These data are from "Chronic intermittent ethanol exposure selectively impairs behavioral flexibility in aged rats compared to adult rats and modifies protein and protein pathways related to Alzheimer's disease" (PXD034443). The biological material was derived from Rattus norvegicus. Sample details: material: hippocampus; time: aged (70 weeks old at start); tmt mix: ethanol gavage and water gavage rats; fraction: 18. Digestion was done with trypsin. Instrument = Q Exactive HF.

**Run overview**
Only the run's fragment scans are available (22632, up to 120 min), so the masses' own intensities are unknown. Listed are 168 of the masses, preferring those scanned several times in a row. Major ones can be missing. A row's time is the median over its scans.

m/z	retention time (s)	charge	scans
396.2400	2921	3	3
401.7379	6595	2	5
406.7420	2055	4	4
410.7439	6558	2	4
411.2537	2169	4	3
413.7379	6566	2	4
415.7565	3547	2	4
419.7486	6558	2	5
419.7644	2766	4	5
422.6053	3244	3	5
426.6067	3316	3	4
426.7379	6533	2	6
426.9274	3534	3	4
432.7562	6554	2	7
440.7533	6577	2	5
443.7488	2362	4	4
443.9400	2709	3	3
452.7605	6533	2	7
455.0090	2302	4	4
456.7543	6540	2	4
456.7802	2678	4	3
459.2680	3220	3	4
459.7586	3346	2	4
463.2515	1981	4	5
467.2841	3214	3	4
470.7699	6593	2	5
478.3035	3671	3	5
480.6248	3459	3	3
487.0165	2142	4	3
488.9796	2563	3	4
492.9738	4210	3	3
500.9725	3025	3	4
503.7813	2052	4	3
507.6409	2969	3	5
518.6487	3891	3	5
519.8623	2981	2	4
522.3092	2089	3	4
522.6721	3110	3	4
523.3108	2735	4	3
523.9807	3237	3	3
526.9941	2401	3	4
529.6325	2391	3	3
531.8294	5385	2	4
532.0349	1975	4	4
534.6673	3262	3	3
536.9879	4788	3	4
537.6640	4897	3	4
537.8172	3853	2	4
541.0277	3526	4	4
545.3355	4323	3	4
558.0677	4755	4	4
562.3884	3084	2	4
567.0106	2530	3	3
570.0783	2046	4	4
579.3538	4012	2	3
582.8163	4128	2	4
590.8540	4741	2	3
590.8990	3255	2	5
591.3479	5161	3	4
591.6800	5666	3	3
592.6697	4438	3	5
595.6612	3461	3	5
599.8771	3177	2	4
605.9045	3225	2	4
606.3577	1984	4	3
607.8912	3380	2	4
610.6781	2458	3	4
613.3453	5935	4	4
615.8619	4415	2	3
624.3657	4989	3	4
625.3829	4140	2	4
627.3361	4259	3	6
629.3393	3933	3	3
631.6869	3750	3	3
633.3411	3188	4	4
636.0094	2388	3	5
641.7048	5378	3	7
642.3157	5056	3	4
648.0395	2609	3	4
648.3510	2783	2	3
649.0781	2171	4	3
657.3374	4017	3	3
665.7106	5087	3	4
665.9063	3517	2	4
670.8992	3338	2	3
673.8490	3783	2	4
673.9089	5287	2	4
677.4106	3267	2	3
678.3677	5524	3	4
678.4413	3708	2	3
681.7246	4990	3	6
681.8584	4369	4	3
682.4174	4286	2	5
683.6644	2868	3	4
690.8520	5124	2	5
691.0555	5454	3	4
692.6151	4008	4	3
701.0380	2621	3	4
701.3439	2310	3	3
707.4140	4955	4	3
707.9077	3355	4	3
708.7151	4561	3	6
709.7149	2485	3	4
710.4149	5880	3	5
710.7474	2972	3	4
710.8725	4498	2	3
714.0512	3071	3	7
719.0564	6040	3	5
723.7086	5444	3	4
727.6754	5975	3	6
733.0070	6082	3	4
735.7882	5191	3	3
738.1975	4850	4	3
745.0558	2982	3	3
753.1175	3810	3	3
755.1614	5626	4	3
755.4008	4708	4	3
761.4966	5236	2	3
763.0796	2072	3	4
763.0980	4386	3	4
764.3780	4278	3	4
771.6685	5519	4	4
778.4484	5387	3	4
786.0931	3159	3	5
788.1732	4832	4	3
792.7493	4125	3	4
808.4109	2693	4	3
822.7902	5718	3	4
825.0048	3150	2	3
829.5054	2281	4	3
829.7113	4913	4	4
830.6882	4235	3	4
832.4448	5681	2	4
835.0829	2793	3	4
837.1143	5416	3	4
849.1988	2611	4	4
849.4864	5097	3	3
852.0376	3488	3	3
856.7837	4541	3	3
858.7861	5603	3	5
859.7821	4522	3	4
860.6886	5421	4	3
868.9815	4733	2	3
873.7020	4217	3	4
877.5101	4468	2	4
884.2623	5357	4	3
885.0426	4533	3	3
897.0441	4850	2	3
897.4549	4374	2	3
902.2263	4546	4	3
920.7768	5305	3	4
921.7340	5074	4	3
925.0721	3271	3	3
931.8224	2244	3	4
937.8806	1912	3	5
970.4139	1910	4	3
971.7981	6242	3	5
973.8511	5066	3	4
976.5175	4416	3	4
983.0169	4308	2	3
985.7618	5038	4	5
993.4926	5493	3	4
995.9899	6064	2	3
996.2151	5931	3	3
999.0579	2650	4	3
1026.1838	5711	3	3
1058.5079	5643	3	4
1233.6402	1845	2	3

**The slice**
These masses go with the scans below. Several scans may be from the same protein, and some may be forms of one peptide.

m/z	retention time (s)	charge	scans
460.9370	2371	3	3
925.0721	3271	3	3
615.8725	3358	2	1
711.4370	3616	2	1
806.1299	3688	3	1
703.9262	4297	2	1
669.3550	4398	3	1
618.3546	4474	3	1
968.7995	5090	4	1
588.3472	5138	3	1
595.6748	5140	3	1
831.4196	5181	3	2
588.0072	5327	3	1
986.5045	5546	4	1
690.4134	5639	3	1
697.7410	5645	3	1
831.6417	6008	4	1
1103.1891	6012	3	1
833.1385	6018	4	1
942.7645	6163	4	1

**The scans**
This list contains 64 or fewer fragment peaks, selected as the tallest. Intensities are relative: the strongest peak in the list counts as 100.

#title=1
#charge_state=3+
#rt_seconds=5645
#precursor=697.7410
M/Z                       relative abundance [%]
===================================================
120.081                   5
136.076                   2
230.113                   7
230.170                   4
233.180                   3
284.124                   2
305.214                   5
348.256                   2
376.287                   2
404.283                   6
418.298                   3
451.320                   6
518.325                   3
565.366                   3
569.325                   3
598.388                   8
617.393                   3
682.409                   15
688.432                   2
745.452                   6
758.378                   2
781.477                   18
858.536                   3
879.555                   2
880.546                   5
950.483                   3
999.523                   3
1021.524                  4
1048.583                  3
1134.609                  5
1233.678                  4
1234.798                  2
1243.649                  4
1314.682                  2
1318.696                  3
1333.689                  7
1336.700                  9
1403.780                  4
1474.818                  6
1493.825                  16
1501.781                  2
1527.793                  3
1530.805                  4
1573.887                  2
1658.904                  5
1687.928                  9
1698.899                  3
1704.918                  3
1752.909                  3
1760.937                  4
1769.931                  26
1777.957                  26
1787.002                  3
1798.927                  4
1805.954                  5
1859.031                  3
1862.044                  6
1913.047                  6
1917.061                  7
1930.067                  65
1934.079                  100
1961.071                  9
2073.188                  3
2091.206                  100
Call: [TMTpro]-VNVAGLVLAGSADFK[TMTpro] with a sodium ion in place of a proton (+21.982 Da) (unlocalised)
Match probability: 0.90
Ion assignments: 451.320 is y1, 598.388 is y2, 950.483 is y6, 1021.524 is y7, 1134.609 is y8, 1233.678 is y9, 1403.780 is y11, 1474.818 is y12, 1573.887 is y13, 1687.928 is y14, 404.283 is b1, 518.325 is b2, 617.393 is b3, 688.432 is b4, 745.452 is b5, 858.536 is b6, 1493.825 is b13, 376.287 is a1, 2091.206 is precursor, 120.081 is imm F, 305.214 is whole tag

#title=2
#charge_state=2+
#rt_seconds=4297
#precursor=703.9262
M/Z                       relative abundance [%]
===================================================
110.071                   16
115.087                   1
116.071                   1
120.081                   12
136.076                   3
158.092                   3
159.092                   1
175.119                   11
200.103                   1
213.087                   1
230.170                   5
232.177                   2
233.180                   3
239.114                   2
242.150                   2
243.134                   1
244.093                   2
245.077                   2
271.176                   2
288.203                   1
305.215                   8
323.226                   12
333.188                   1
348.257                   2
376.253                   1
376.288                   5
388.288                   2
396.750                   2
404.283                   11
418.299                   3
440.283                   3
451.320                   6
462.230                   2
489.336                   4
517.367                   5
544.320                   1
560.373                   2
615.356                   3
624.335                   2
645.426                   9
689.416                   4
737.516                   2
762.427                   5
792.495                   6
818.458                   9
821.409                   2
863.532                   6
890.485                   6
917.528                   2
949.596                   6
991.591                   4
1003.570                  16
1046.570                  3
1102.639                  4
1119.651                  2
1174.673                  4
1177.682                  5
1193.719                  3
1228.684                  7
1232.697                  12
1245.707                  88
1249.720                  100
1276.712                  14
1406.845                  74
Call: [TMTpro]-VLQFAQQIR
Match probability: 0.99
Ion assignments: 175.119 is y1, 288.203 is y2, 544.320 is y4, 615.356 is y5, 762.427 is y6, 890.485 is y7, 1003.570 is y8, 404.283 is b1, 517.367 is b2, 645.426 is b3, 792.495 is b4, 863.532 is b5, 991.591 is b6, 1119.651 is b7, 158.092 is y1-NH3, 271.176 is y2-NH3, 376.288 is a1, 1406.845 is precursor, 120.081 is imm F, 305.215 is whole tag

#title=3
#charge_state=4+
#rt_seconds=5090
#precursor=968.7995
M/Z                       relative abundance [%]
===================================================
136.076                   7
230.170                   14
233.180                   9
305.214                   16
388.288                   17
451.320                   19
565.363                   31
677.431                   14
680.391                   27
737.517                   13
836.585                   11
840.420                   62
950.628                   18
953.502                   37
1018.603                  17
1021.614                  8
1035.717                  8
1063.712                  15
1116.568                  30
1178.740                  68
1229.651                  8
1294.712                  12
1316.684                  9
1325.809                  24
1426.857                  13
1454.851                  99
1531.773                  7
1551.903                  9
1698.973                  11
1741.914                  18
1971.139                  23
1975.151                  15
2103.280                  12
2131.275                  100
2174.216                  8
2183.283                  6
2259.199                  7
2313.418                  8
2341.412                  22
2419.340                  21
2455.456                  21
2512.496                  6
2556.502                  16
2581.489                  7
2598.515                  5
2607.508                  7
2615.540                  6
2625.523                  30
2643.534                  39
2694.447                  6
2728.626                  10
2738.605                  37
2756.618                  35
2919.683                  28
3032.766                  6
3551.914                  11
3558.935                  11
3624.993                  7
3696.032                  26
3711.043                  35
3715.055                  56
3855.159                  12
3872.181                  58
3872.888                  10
Call: [TMTpro]-K[TMTpro]VNIDFEPFK[TMTpro]PINTSLYLC[Carbamidomethyl]DNK[TMTpro]
Match probability: 0.99
Ion assignments: 451.320 is y1, 565.363 is y2, 680.391 is y3, 840.420 is y4, 953.502 is y5, 1116.568 is y6, 1229.651 is y7, 1316.684 is y8, 1531.773 is y10, 1741.914 is y12, 2174.216 is y13, 2694.447 is y17, 737.517 is b1, 836.585 is b2, 950.628 is b3, 1063.712 is b4, 1178.740 is b5, 1325.809 is b6, 1454.851 is b7, 1551.903 is b8, 1698.973 is b9, 2131.275 is b10, 2341.412 is b12, 2455.456 is b13, 2556.502 is b14, 2643.534 is b15, 2756.618 is b16, 2919.683 is b17, 3032.766 is b18, 2625.523 is b15-H2O, 2738.605 is b16-H2O, 1035.717 is a4, 1426.857 is a7, 2103.280 is a10, 2313.418 is a12, 2615.540 is a15, 2728.626 is a16, 3872.181 is precursor, 677.431 is int PFK[TMTpro], 136.076 is imm Y, 305.214 is whole tag

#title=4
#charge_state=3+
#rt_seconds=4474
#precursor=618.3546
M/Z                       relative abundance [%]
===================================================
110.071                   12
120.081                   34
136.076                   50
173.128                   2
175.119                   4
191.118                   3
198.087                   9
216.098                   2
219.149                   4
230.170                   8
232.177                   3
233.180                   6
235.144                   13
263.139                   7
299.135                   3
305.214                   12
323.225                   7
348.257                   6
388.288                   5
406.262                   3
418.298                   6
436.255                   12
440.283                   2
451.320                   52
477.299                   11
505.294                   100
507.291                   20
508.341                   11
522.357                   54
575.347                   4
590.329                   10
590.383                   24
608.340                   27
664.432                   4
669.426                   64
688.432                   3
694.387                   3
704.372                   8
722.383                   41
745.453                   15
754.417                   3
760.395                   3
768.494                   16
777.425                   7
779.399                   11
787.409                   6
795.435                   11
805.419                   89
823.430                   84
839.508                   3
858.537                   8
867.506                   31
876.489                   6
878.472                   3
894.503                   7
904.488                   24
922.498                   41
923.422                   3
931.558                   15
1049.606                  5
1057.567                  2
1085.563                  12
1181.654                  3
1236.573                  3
Call: [TMTpro]-MATNTVYVFAK[TMTpro]
Match probability: 0.99
Ion assignments: 451.320 is y1, 522.357 is y2, 669.426 is y3, 768.494 is y4, 931.558 is y5, 436.255 is b1, 507.291 is b2, 608.340 is b3, 722.383 is b4, 823.430 is b5, 922.498 is b6, 1085.563 is b7, 590.329 is b3-H2O, 704.372 is b4-H2O, 805.419 is b5-H2O, 904.488 is b6-H2O, 694.387 is a4, 795.435 is a5, 894.503 is a6, 1057.567 is a7, 198.087 is int TN-H2O, 216.098 is int TN, 235.144 is int VY-CO, 263.139 is int VY, 120.081 is imm F, 136.076 is imm Y, 305.214 is whole tag

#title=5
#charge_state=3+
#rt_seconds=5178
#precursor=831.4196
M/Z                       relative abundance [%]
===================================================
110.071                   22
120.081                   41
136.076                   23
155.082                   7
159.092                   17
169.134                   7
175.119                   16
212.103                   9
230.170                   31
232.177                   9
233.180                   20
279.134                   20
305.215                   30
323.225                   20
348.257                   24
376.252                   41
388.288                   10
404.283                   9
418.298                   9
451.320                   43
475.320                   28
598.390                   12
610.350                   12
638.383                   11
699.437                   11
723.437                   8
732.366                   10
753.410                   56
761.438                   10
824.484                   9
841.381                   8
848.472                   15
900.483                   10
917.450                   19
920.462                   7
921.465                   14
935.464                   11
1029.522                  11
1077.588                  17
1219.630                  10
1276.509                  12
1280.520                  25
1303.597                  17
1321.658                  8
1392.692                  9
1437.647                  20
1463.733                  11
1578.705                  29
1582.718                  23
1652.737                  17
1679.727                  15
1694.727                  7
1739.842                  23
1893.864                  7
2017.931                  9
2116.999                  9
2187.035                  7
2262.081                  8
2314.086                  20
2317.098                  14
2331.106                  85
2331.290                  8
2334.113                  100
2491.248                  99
Call: [TMTpro]-AVYDFEAAEDNELTFK[TMTpro] + a sodium ion in place of a proton (+21.982 Da) (site open)
Match probability: 0.90
Ion assignments: 451.320 is y1, 598.390 is y2, 699.437 is y3, 1321.658 is y8, 1392.692 is y9, 1463.733 is y10, 732.366 is y10^2+, 1739.842 is y12, 2017.931 is y14, 2116.999 is y15, 376.252 is b1, 475.320 is b2, 638.383 is b3, 753.410 is b4, 900.483 is b5, 1029.522 is b6, 1437.647 is b10, 348.257 is a1, 120.081 is imm F, 136.076 is imm Y, 305.215 is whole tag

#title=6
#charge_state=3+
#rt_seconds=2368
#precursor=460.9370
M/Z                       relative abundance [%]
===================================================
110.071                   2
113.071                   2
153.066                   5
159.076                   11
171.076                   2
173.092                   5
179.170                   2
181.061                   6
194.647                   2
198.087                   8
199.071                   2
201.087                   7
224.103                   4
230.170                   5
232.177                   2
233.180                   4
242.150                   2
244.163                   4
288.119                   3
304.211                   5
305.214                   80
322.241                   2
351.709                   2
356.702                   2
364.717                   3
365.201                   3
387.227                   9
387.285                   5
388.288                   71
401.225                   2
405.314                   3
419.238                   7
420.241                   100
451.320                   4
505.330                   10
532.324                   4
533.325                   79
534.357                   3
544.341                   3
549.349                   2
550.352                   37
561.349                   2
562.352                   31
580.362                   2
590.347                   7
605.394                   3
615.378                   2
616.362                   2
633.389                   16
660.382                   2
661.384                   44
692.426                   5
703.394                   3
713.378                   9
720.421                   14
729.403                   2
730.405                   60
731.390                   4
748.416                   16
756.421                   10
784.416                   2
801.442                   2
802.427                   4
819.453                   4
Call: [TMTpro]-DIPNGEK[TMTpro]
Match probability: 0.50
Competing matches: anything else, 0.50
Ion assignments: 451.320 is y1, 580.362 is y2, 420.241 is b1, 533.325 is b2, 801.442 is b5, 562.352 is y2-H2O, 784.416 is b5-NH3, 505.330 is a2, 305.214 is whole tag

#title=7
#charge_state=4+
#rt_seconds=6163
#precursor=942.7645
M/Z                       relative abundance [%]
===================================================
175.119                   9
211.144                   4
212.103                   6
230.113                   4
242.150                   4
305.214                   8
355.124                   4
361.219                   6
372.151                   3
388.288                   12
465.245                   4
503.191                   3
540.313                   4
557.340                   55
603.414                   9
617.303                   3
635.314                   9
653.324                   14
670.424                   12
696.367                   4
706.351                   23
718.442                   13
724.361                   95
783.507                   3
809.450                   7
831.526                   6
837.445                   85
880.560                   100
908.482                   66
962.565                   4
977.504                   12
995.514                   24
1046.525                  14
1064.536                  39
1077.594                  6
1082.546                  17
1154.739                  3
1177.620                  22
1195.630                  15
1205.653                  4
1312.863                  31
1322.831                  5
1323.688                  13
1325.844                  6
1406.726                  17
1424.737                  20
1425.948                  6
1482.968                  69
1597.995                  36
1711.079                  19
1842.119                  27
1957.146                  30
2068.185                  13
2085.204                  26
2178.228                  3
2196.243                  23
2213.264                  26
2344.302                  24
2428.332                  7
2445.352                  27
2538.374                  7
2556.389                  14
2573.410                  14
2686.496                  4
Call: [TMTpro]-C[Carbamidomethyl]STAIASSLQTMQQDMIDGLK[TMTpro]PLLPVSVR
Match probability: 0.99
Ion assignments: 175.119 is y1, 361.219 is y3, 557.340 is y5, 670.424 is y6, 783.507 is y7, 880.560 is y8, 1312.863 is y9, 1425.948 is y10, 1482.968 is y11, 1597.995 is y12, 1711.079 is y13, 1842.119 is y14, 1957.146 is y15, 2085.204 is y16, 2213.264 is y17, 2344.302 is y18, 2445.352 is y19, 2573.410 is y20, 2686.496 is y21, 465.245 is b1, 653.324 is b3, 724.361 is b4, 837.445 is b5, 908.482 is b6, 995.514 is b7, 1082.546 is b8, 1195.630 is b9, 1323.688 is b10, 1424.737 is b11, 540.313 is y5-NH3, 2068.185 is y16-NH3, 2196.243 is y17-NH3, 2428.332 is y19-NH3, 2556.389 is y20-NH3, 635.314 is b3-H2O, 706.351 is b4-H2O, 977.504 is b7-H2O, 1064.536 is b8-H2O, 1177.620 is b9-H2O, 1406.726 is b11-H2O, 696.367 is a4, 809.450 is a5, 211.144 is int PL, 212.103 is int QT-H2O, 230.113 is int QT, 242.150 is int LQ, 372.151 is int QQD, 503.191 is int MQQD, 603.414 is int GLK[TMTpro], 718.442 is int DGLK[TMTpro], 305.214 is whole tag

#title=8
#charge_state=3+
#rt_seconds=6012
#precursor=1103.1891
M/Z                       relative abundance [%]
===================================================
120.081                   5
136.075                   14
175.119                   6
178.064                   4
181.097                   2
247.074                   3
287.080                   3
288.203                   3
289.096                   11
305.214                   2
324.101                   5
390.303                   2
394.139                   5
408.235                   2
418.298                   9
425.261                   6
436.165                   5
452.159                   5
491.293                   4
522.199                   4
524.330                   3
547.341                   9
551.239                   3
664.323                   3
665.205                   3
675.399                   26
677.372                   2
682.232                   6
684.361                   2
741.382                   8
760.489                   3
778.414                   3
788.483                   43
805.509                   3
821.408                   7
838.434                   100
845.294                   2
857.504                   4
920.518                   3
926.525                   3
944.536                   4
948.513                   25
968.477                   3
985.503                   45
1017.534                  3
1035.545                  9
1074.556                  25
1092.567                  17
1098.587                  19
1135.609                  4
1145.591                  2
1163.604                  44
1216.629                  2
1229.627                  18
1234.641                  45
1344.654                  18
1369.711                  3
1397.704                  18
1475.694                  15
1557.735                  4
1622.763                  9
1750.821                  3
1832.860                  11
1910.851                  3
Call: [TMTpro]-IEQLC[Carbamidomethyl]SGAAYC[Carbamidomethyl]QFMDMLFPGC[Carbamidomethyl]VHLR
Match probability: 0.99
Ion assignments: 175.119 is y1, 288.203 is y2, 425.261 is y3, 524.330 is y4, 684.361 is y5, 741.382 is y6, 838.434 is y7, 985.503 is y8, 1098.587 is y9, 1229.627 is y10, 1344.654 is y11, 1475.694 is y12, 1622.763 is y13, 1750.821 is y14, 1910.851 is y15, 418.298 is b1, 547.341 is b2, 675.399 is b3, 788.483 is b4, 948.513 is b5, 1035.545 is b6, 1092.567 is b7, 1163.604 is b8, 1234.641 is b9, 1397.704 is b10, 1557.735 is b11, 1832.860 is b13, 408.235 is y3-NH3, 821.408 is y7-NH3, 968.477 is y8-NH3, 664.323 is y11-NH3^2+, 1017.534 is b6-H2O, 1074.556 is b7-H2O, 1145.591 is b8-H2O, 1216.629 is b9-H2O, 390.303 is a1, 760.489 is a4, 920.518 is a5, 1135.609 is a8, 1369.711 is a10, 247.074 is int MD, 289.096 is int C[Carbamidomethyl]Q, 324.101 is int YC[Carbamidomethyl], 394.139 is int FMD, 436.165 is int C[Carbamidomethyl]QF, 452.159 is int YC[Carbamidomethyl]Q, 522.199 is int QFMD, 551.239 is int PGC[Carbamidomethyl]VH, 120.081 is imm F, 136.075 is imm Y, 305.214 is whole tag

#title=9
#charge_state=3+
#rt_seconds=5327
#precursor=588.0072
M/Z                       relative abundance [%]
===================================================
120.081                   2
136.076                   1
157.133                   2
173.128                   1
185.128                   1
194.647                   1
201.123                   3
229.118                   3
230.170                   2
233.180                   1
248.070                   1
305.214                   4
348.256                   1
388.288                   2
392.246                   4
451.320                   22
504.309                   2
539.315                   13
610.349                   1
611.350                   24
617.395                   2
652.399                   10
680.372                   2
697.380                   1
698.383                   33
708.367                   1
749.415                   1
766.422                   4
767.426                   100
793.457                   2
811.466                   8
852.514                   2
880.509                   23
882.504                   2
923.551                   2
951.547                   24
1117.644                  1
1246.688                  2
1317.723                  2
Call: [TMTpro]-SFLDLALSC[Carbamidomethyl]K[TMTpro]
Match probability: 0.99
Ion assignments: 451.320 is y1, 611.350 is y2, 698.383 is y3, 811.466 is y4, 882.504 is y5, 392.246 is b1, 539.315 is b2, 652.399 is b3, 767.426 is b4, 880.509 is b5, 951.547 is b6, 680.372 is y3-H2O, 793.457 is y4-H2O, 749.415 is b4-H2O, 852.514 is a5, 923.551 is a6, 157.133 is int LA-CO, 173.128 is int LS-CO, 185.128 is int LA, 201.123 is int LS, 229.118 is int LD, 248.070 is int SC[Carbamidomethyl], 120.081 is imm F, 305.214 is whole tag

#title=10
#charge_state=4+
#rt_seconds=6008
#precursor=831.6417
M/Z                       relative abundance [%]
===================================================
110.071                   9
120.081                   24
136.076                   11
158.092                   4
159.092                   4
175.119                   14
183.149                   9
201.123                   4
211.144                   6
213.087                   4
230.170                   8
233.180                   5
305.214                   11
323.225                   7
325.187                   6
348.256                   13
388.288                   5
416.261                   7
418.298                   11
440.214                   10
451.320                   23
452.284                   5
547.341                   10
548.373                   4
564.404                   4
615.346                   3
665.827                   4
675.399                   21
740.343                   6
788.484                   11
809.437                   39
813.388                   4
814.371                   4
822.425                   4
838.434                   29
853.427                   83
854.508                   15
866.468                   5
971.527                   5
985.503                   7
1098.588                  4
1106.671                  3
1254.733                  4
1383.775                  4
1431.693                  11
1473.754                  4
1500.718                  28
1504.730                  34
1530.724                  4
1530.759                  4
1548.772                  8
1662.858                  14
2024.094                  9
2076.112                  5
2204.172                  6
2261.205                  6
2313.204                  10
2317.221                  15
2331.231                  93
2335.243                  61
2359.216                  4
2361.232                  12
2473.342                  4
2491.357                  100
Call: [TMTpro]-IEQLC[Carbamidomethyl]SGAAYC[Carbamidomethyl]QFM[Oxidation]DMLFPGC[Carbamidomethyl]VHLR
Match probability: 0.50
Competing matches: [TMTpro]-IEQLC[Carbamidomethyl]SGAAYC[Carbamidomethyl]QFMDM[Oxidation]LFPGC[Carbamidomethyl]VHLR, 0.40
Same sequence; the site is what is uncertain.
Ion assignments, taking the likeliest candidate: 175.119 is y1, 838.434 is y7, 985.503 is y8, 1098.588 is y9, 418.298 is b1, 547.341 is b2, 675.399 is b3, 788.484 is b4, 158.092 is y1-NH3, 110.071 is imm H, 120.081 is imm F, 136.076 is imm Y, 305.214 is whole tag

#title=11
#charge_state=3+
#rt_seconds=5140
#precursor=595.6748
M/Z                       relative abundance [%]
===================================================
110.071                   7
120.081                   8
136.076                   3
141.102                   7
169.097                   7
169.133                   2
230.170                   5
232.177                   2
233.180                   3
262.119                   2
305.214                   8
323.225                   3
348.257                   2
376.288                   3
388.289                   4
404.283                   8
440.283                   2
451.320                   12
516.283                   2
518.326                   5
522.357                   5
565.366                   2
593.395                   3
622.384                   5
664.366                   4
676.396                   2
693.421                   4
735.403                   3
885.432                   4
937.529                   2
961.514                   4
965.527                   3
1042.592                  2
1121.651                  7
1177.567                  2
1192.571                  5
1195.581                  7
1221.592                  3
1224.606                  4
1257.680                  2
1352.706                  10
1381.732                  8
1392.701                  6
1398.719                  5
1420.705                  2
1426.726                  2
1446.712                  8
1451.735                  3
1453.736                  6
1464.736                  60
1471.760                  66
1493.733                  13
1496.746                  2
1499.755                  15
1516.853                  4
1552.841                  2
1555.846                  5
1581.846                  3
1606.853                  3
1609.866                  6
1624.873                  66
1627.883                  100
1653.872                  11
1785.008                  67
Call: none found

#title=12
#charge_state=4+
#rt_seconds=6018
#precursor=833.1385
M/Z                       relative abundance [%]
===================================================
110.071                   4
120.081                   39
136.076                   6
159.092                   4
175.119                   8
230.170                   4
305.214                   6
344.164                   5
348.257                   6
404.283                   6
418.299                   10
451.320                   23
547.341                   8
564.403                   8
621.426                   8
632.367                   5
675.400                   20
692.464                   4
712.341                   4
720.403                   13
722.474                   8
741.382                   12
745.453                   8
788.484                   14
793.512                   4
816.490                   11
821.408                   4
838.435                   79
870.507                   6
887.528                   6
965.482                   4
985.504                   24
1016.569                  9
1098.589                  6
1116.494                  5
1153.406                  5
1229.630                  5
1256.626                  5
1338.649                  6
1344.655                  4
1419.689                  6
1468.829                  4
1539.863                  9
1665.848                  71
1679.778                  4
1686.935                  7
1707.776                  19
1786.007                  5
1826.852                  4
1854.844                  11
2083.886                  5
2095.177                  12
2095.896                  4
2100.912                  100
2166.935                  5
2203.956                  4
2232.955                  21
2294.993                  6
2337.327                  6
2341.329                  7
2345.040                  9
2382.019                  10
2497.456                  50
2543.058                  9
Call: unknown

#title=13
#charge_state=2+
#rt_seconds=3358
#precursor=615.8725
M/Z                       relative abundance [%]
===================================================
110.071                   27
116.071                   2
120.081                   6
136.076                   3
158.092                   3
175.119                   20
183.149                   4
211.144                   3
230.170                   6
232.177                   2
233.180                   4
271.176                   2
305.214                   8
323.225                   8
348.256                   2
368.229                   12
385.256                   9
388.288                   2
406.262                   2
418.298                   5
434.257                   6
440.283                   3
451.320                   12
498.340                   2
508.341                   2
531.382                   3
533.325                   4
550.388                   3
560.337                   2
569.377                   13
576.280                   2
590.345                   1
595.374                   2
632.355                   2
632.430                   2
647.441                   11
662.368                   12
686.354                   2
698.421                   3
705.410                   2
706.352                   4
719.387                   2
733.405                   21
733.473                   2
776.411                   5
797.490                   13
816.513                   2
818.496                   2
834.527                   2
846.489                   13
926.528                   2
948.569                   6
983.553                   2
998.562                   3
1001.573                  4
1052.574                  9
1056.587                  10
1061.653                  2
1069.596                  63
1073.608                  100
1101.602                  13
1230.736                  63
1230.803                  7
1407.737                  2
Call: [TMTpro]-EVEAIPLR
Match probability: 0.99
Ion assignments: 175.119 is y1, 385.256 is y3, 498.340 is y4, 569.377 is y5, 698.421 is y6, 797.490 is y7, 434.257 is b1, 533.325 is b2, 662.368 is b3, 733.405 is b4, 846.489 is b5, 158.092 is y1-NH3, 271.176 is y2-NH3, 368.229 is y3-NH3, 406.262 is a1, 705.410 is a4, 818.496 is a5, 1230.736 is precursor, 305.214 is whole tag
Looks chimeric with: [TMTpro]-IITTTNLHPVK[TMTpro], charge 3, m/z 615.72; its peaks: 451.320 is y1, 531.382 is b2, 550.388 is y2, 632.430 is b3, 647.441 is y3, 733.473 is b4, 834.527 is b5, 948.569 is b6, 1061.653 is b7

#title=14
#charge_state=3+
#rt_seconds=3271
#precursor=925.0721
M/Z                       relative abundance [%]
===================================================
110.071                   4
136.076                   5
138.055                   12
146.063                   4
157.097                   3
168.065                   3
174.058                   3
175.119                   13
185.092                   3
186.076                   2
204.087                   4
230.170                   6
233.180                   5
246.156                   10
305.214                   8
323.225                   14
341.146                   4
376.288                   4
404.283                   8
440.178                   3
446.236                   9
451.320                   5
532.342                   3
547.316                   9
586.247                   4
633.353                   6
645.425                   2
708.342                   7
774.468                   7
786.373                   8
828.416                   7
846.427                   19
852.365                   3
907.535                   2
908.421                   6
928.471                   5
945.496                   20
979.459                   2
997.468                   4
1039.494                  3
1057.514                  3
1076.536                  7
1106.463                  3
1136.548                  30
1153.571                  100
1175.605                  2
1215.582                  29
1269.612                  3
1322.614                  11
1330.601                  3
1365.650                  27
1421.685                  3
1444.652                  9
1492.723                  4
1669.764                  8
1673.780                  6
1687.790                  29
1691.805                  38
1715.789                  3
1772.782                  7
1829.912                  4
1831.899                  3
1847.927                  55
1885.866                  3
Call: [Acetyl]-MEPSGSEQLYEDPDPGGRPQDAEAR
Match probability: 0.90
Ion assignments: 175.119 is y1, 246.156 is y2, 446.236 is y4, 786.373 is y7, 1153.571 is y11, 1365.650 is y13, 1772.782 is y16, 1885.866 is y17, 174.058 is b1, 1039.494 is y10-NH3, 1136.548 is y11-NH3, 146.063 is a1, 341.146 is int PQD, 586.247 is int PSGSEQ, 136.076 is imm Y

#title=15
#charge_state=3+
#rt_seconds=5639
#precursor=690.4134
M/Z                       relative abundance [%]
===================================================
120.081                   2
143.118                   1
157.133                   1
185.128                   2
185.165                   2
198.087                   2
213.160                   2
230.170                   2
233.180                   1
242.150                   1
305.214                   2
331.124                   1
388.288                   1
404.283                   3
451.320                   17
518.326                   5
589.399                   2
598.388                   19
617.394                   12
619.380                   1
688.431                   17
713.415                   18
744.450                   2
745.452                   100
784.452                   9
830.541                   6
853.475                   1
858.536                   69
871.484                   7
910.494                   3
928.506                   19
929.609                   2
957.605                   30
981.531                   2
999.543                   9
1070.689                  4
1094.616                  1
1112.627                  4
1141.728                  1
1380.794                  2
Compared with scan 1, this peptide measures about 21.98 Da lighter. The peaks in common include that scan's b1, b2, b3, b4, b5, b6, y1 and y2. Shifted by that mass: that scan's y6 to 928.506, y7 to 999.543, y8 to 1112.627.
Call: [TMTpro]-VNVAGLVLAGSADFK[TMTpro]
Match probability: 0.99
Ion assignments: 451.320 is y1, 598.388 is y2, 713.415 is y3, 784.452 is y4, 871.484 is y5, 928.506 is y6, 999.543 is y7, 1112.627 is y8, 404.283 is b1, 518.326 is b2, 617.394 is b3, 688.431 is b4, 745.452 is b5, 858.536 is b6, 957.605 is b7, 1070.689 is b8, 1141.728 is b9, 853.475 is y5-H2O, 910.494 is y6-H2O, 981.531 is y7-H2O, 1094.616 is y8-H2O, 589.399 is a3, 830.541 is a6, 929.609 is a7, 157.133 is int LA-CO, 185.128 is int LA, 185.165 is int LV-CO, 213.160 is int LV, 242.150 is int AGL, 331.124 is int GSAD, 120.081 is imm F, 305.214 is whole tag

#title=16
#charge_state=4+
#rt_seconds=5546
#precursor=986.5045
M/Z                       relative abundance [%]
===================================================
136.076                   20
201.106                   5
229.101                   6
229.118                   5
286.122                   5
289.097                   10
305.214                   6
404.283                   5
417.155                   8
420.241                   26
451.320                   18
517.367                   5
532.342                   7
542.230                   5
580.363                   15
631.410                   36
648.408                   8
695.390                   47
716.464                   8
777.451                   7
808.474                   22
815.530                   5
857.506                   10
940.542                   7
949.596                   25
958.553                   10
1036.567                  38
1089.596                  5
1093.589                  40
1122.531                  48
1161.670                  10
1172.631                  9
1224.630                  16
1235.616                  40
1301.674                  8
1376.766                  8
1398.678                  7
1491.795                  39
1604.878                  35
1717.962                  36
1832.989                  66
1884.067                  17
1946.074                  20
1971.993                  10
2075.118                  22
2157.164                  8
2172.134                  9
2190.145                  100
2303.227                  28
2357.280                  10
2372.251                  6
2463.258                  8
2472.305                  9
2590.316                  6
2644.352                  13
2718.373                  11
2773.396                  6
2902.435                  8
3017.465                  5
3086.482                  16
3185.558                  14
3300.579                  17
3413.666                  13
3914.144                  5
Call: [TMTpro]-DPK[TMTpro]PDSQDLLDLEDIC[Carbamidomethyl]QQMGPMIDEK[TMTpro]
Match probability: 0.99
Ion assignments: 451.320 is y1, 580.363 is y2, 695.390 is y3, 808.474 is y4, 1036.567 is y6, 1093.589 is y7, 1224.630 is y8, 420.241 is b1, 949.596 is b3, 1161.670 is b5, 1376.766 is b7, 1491.795 is b8, 1604.878 is b9, 1717.962 is b10, 1832.989 is b11, 1946.074 is b12, 2075.118 is b13, 2190.145 is b14, 2303.227 is b15, 2463.258 is b16, 2172.134 is b14-H2O, 1971.993 is precursor^2+, 201.106 is int PM-CO, 229.101 is int PM, 229.118 is int DL, 286.122 is int MGP, 289.097 is int C[Carbamidomethyl]Q, 417.155 is int C[Carbamidomethyl]QQ, 305.214 is whole tag

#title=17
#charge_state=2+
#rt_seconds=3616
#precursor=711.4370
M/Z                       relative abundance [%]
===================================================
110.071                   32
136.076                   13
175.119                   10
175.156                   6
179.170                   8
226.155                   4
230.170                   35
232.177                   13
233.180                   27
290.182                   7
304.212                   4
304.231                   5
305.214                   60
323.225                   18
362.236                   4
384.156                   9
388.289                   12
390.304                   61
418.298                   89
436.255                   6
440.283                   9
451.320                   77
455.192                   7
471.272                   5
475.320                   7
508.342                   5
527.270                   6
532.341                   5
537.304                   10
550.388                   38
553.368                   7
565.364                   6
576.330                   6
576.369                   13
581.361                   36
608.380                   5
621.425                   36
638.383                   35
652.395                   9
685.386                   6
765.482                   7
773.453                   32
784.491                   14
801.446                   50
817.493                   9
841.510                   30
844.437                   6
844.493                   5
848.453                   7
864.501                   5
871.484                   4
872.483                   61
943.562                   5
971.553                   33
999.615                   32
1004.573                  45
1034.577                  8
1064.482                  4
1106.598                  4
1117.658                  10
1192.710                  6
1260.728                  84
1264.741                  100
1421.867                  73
Call: [TMTpro]-IYGYAVK[TMTpro]
Match probability: 0.99
Ion assignments: 451.320 is y1, 550.388 is y2, 621.425 is y3, 784.491 is y4, 841.510 is y5, 1004.573 is y6, 418.298 is b1, 581.361 is b2, 638.383 is b3, 801.446 is b4, 872.483 is b5, 971.553 is b6, 390.304 is a1, 553.368 is a2, 773.453 is a4, 844.493 is a5, 943.562 is a6, 1421.867 is precursor, 384.156 is int YGY, 455.192 is int YGYA, 136.076 is imm Y, 305.214 is whole tag

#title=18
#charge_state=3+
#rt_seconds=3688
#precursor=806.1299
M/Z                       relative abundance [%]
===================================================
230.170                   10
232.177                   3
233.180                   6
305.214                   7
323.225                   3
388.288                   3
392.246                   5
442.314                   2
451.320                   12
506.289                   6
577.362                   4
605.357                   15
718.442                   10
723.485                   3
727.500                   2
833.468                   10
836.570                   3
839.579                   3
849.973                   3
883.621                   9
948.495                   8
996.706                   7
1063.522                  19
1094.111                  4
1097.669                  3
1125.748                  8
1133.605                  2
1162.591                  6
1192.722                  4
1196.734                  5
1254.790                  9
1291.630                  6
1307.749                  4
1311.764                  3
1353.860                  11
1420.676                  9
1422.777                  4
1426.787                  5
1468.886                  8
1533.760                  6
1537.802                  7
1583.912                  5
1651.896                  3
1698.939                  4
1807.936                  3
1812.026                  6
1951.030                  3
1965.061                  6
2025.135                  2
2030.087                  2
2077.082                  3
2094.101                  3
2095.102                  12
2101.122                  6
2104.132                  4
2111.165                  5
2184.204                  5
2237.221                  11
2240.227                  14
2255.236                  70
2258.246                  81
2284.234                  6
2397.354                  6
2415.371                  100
Call: [TMTpro]-SNVIDDDVEEIK[TMTpro]K[TMTpro]
Match probability: 0.99
Ion assignments: 451.320 is y1, 883.621 is y2, 442.314 is y2^2+, 996.706 is y3, 1125.748 is y4, 1254.790 is y5, 1353.860 is y6, 1468.886 is y7, 1583.912 is y8, 1698.939 is y9, 849.973 is y9^2+, 1812.026 is y10, 2025.135 is y12, 392.246 is b1, 506.289 is b2, 605.357 is b3, 718.442 is b4, 833.468 is b5, 948.495 is b6, 1063.522 is b7, 1162.591 is b8, 1291.630 is b9, 1420.676 is b10, 1533.760 is b11, 577.362 is a3, 305.214 is whole tag

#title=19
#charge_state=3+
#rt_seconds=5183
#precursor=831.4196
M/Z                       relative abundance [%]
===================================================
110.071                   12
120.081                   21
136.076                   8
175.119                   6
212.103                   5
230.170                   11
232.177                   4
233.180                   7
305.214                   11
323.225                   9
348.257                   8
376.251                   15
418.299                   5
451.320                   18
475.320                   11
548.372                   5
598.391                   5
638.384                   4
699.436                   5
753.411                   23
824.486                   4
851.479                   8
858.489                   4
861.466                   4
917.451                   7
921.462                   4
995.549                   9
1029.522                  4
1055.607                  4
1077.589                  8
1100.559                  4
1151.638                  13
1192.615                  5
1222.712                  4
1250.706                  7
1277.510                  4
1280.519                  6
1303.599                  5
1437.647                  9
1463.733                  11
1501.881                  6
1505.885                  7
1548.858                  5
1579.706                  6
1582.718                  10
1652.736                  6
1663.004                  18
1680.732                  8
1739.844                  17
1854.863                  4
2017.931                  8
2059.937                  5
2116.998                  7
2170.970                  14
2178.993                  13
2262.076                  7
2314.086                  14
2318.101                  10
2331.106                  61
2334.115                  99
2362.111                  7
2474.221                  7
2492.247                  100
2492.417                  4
The same precursor as scan 5 and at about the same time. The peaks in common include scan 5's b10, y1, y2, y3, y10, y12, y14 and y15.
Call: [TMTpro]-AVYDFEAAEDNELTFK[TMTpro] and a sodium ion in place of a proton (+21.982 Da), position not fixed by the fragments
Match probability: 0.90
Ion assignments: 451.320 is y1, 598.391 is y2, 699.436 is y3, 1055.607 is y6, 1192.615 is y7, 1463.733 is y10, 1739.844 is y12, 1854.863 is y13, 2017.931 is y14, 2116.998 is y15, 376.251 is b1, 475.320 is b2, 638.384 is b3, 753.411 is b4, 1029.522 is b6, 1100.559 is b7, 1437.647 is b10, 1680.732 is b12, 348.257 is a1, 1652.736 is a12, 2492.247 is precursor, 120.081 is imm F, 136.076 is imm Y, 305.214 is whole tag

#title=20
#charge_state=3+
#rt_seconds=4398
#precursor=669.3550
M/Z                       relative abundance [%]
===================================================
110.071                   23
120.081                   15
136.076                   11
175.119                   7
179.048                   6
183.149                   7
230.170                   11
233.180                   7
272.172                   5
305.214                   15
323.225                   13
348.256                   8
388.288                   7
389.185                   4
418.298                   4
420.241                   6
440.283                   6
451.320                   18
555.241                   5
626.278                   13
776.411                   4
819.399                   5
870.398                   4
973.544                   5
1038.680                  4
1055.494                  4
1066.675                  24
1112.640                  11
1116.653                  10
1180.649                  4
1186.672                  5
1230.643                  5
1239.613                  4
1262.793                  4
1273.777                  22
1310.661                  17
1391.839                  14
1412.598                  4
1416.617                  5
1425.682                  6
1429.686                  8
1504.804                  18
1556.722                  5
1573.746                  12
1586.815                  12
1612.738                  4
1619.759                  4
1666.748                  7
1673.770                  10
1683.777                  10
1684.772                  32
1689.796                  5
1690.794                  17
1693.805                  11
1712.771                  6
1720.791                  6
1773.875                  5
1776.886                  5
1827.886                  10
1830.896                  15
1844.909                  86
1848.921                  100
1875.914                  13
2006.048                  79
Call: [TMTpro]-DNLEQEIAAMNK[TMTpro], carrying a sodium ion in place of a proton (+21.982 Da) at an undetermined site
Match probability: 0.40
Competing matches: anything else, 0.60
Ion assignments: 451.320 is y1, 1230.643 is y8, 1586.815 is y11, 420.241 is b1, 776.411 is b4, 1055.494 is b6, 1239.613 is b8, 1310.661 is b9, 2006.048 is precursor, 305.214 is whole tag

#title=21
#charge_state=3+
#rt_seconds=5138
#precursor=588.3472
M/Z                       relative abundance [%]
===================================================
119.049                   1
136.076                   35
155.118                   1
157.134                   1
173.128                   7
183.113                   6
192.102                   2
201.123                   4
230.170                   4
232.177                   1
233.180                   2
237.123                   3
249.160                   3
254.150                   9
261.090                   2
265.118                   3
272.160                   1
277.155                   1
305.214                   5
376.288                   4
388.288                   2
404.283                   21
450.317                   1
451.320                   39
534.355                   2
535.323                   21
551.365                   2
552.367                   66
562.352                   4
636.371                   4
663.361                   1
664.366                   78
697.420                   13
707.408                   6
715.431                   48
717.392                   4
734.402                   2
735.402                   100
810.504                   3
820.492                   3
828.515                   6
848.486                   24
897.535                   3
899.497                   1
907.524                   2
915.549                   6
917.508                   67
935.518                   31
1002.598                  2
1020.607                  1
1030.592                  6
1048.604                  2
Call: [TMTpro]-VMEALSLYTK[TMTpro]
Match probability: 0.99
Ion assignments: 451.320 is y1, 552.367 is y2, 715.431 is y3, 828.515 is y4, 915.549 is y5, 404.283 is b1, 535.323 is b2, 664.366 is b3, 735.402 is b4, 848.486 is b5, 935.518 is b6, 1048.604 is b7, 534.355 is y2-H2O, 697.420 is y3-H2O, 810.504 is y4-H2O, 897.535 is y5-H2O, 717.392 is b4-H2O, 917.508 is b6-H2O, 1030.592 is b7-H2O, 376.288 is a1, 636.371 is a3, 707.408 is a4, 820.492 is a5, 907.524 is a6, 1020.607 is a7, 173.128 is int LS-CO, 183.113 is int LS-H2O, 201.123 is int LS, 237.123 is int YT-CO, 249.160 is int LY-CO, 254.150 is int ALS-H2O, 261.090 is int ME, 265.118 is int YT, 272.160 is int ALS, 277.155 is int LY, 136.076 is imm Y, 305.214 is whole tag

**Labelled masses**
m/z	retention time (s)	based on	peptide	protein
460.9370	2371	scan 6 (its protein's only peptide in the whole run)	[TMTpro]-DIPNGEK[TMTpro] (uncertain)	ZNF418, if the peptide is right (rests on one peptide)
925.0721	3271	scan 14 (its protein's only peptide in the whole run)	[Acetyl]-MEPSGSEQLYEDPDPGGRPQDAEAR	Tmcc1 (rests on one peptide)
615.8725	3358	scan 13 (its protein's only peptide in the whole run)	[TMTpro]-EVEAIPLR	Steap3 (rests on one peptide)
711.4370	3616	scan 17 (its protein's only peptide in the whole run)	[TMTpro]-IYGYAVK[TMTpro]	Mettl7a (rests on one peptide)
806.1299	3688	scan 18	[TMTpro]-SNVIDDDVEEIK[TMTpro]K[TMTpro]	Stam2
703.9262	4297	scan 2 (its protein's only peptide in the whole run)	[TMTpro]-VLQFAQQIR	Myorg (rests on one peptide)
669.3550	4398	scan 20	[TMTpro]-DNLEQEIAAMNK[TMTpro], carrying a sodium ion in place of a proton (+21.982 Da) at an undetermined site (only a guess)	Mfn2, if the peptide is right
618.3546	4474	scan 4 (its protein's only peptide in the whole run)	[TMTpro]-MATNTVYVFAK[TMTpro]	Polr2b (rests on one peptide)
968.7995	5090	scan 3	[TMTpro]-K[TMTpro]VNIDFEPFK[TMTpro]PINTSLYLC[Carbamidomethyl]DNK[TMTpro]	Etf1
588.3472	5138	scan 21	[TMTpro]-VMEALSLYTK[TMTpro]	Stam
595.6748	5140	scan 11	unassigned	-
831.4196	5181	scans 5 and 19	[TMTpro]-AVYDFEAAEDNELTFK[TMTpro] + a sodium ion in place of a proton (+21.982 Da) (site open)	Stam
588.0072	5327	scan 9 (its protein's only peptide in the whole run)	[TMTpro]-SFLDLALSC[Carbamidomethyl]K[TMTpro]	Atp8a2 (rests on one peptide)
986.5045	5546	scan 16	[TMTpro]-DPK[TMTpro]PDSQDLLDLEDIC[Carbamidomethyl]QQMGPMIDEK[TMTpro]	Stam2
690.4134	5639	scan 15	[TMTpro]-VNVAGLVLAGSADFK[TMTpro]	Etf1
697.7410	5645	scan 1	[TMTpro]-VNVAGLVLAGSADFK[TMTpro] with a sodium ion in place of a proton (+21.982 Da); the site is not settled	Etf1
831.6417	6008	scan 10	[TMTpro]-IEQLC[Carbamidomethyl]SGAAYC[Carbamidomethyl]QFM[Oxidation]DMLFPGC[Carbamidomethyl]VHLR (site uncertain)	Mapre3
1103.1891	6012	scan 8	[TMTpro]-IEQLC[Carbamidomethyl]SGAAYC[Carbamidomethyl]QFMDMLFPGC[Carbamidomethyl]VHLR	Mapre3
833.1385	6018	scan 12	unassigned	-
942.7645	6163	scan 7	[TMTpro]-C[Carbamidomethyl]STAIASSLQTMQQDMIDGLK[TMTpro]PLLPVSVR	Mfn2

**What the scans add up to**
- Scans 1, 3 and 15: 2 peptides of Eukaryotic peptide chain release factor subunit 1 (Etf1, Q5U2Q7). These scans cover residues 109-130 and 219-233 of its 437 residues.
- Scans 5, 19 and 21: 2 peptides of RCG55706 (Stam, A0A0G2K9W6). These scans cover residues 217-232 and 366-375 of its 547 residues.
- Scans 16 and 18: 2 peptides of Signal transducing adapter molecule 2 (Stam2, Q5XHY7). These scans cover residues 272-284 and 311-336 of its 523 residues.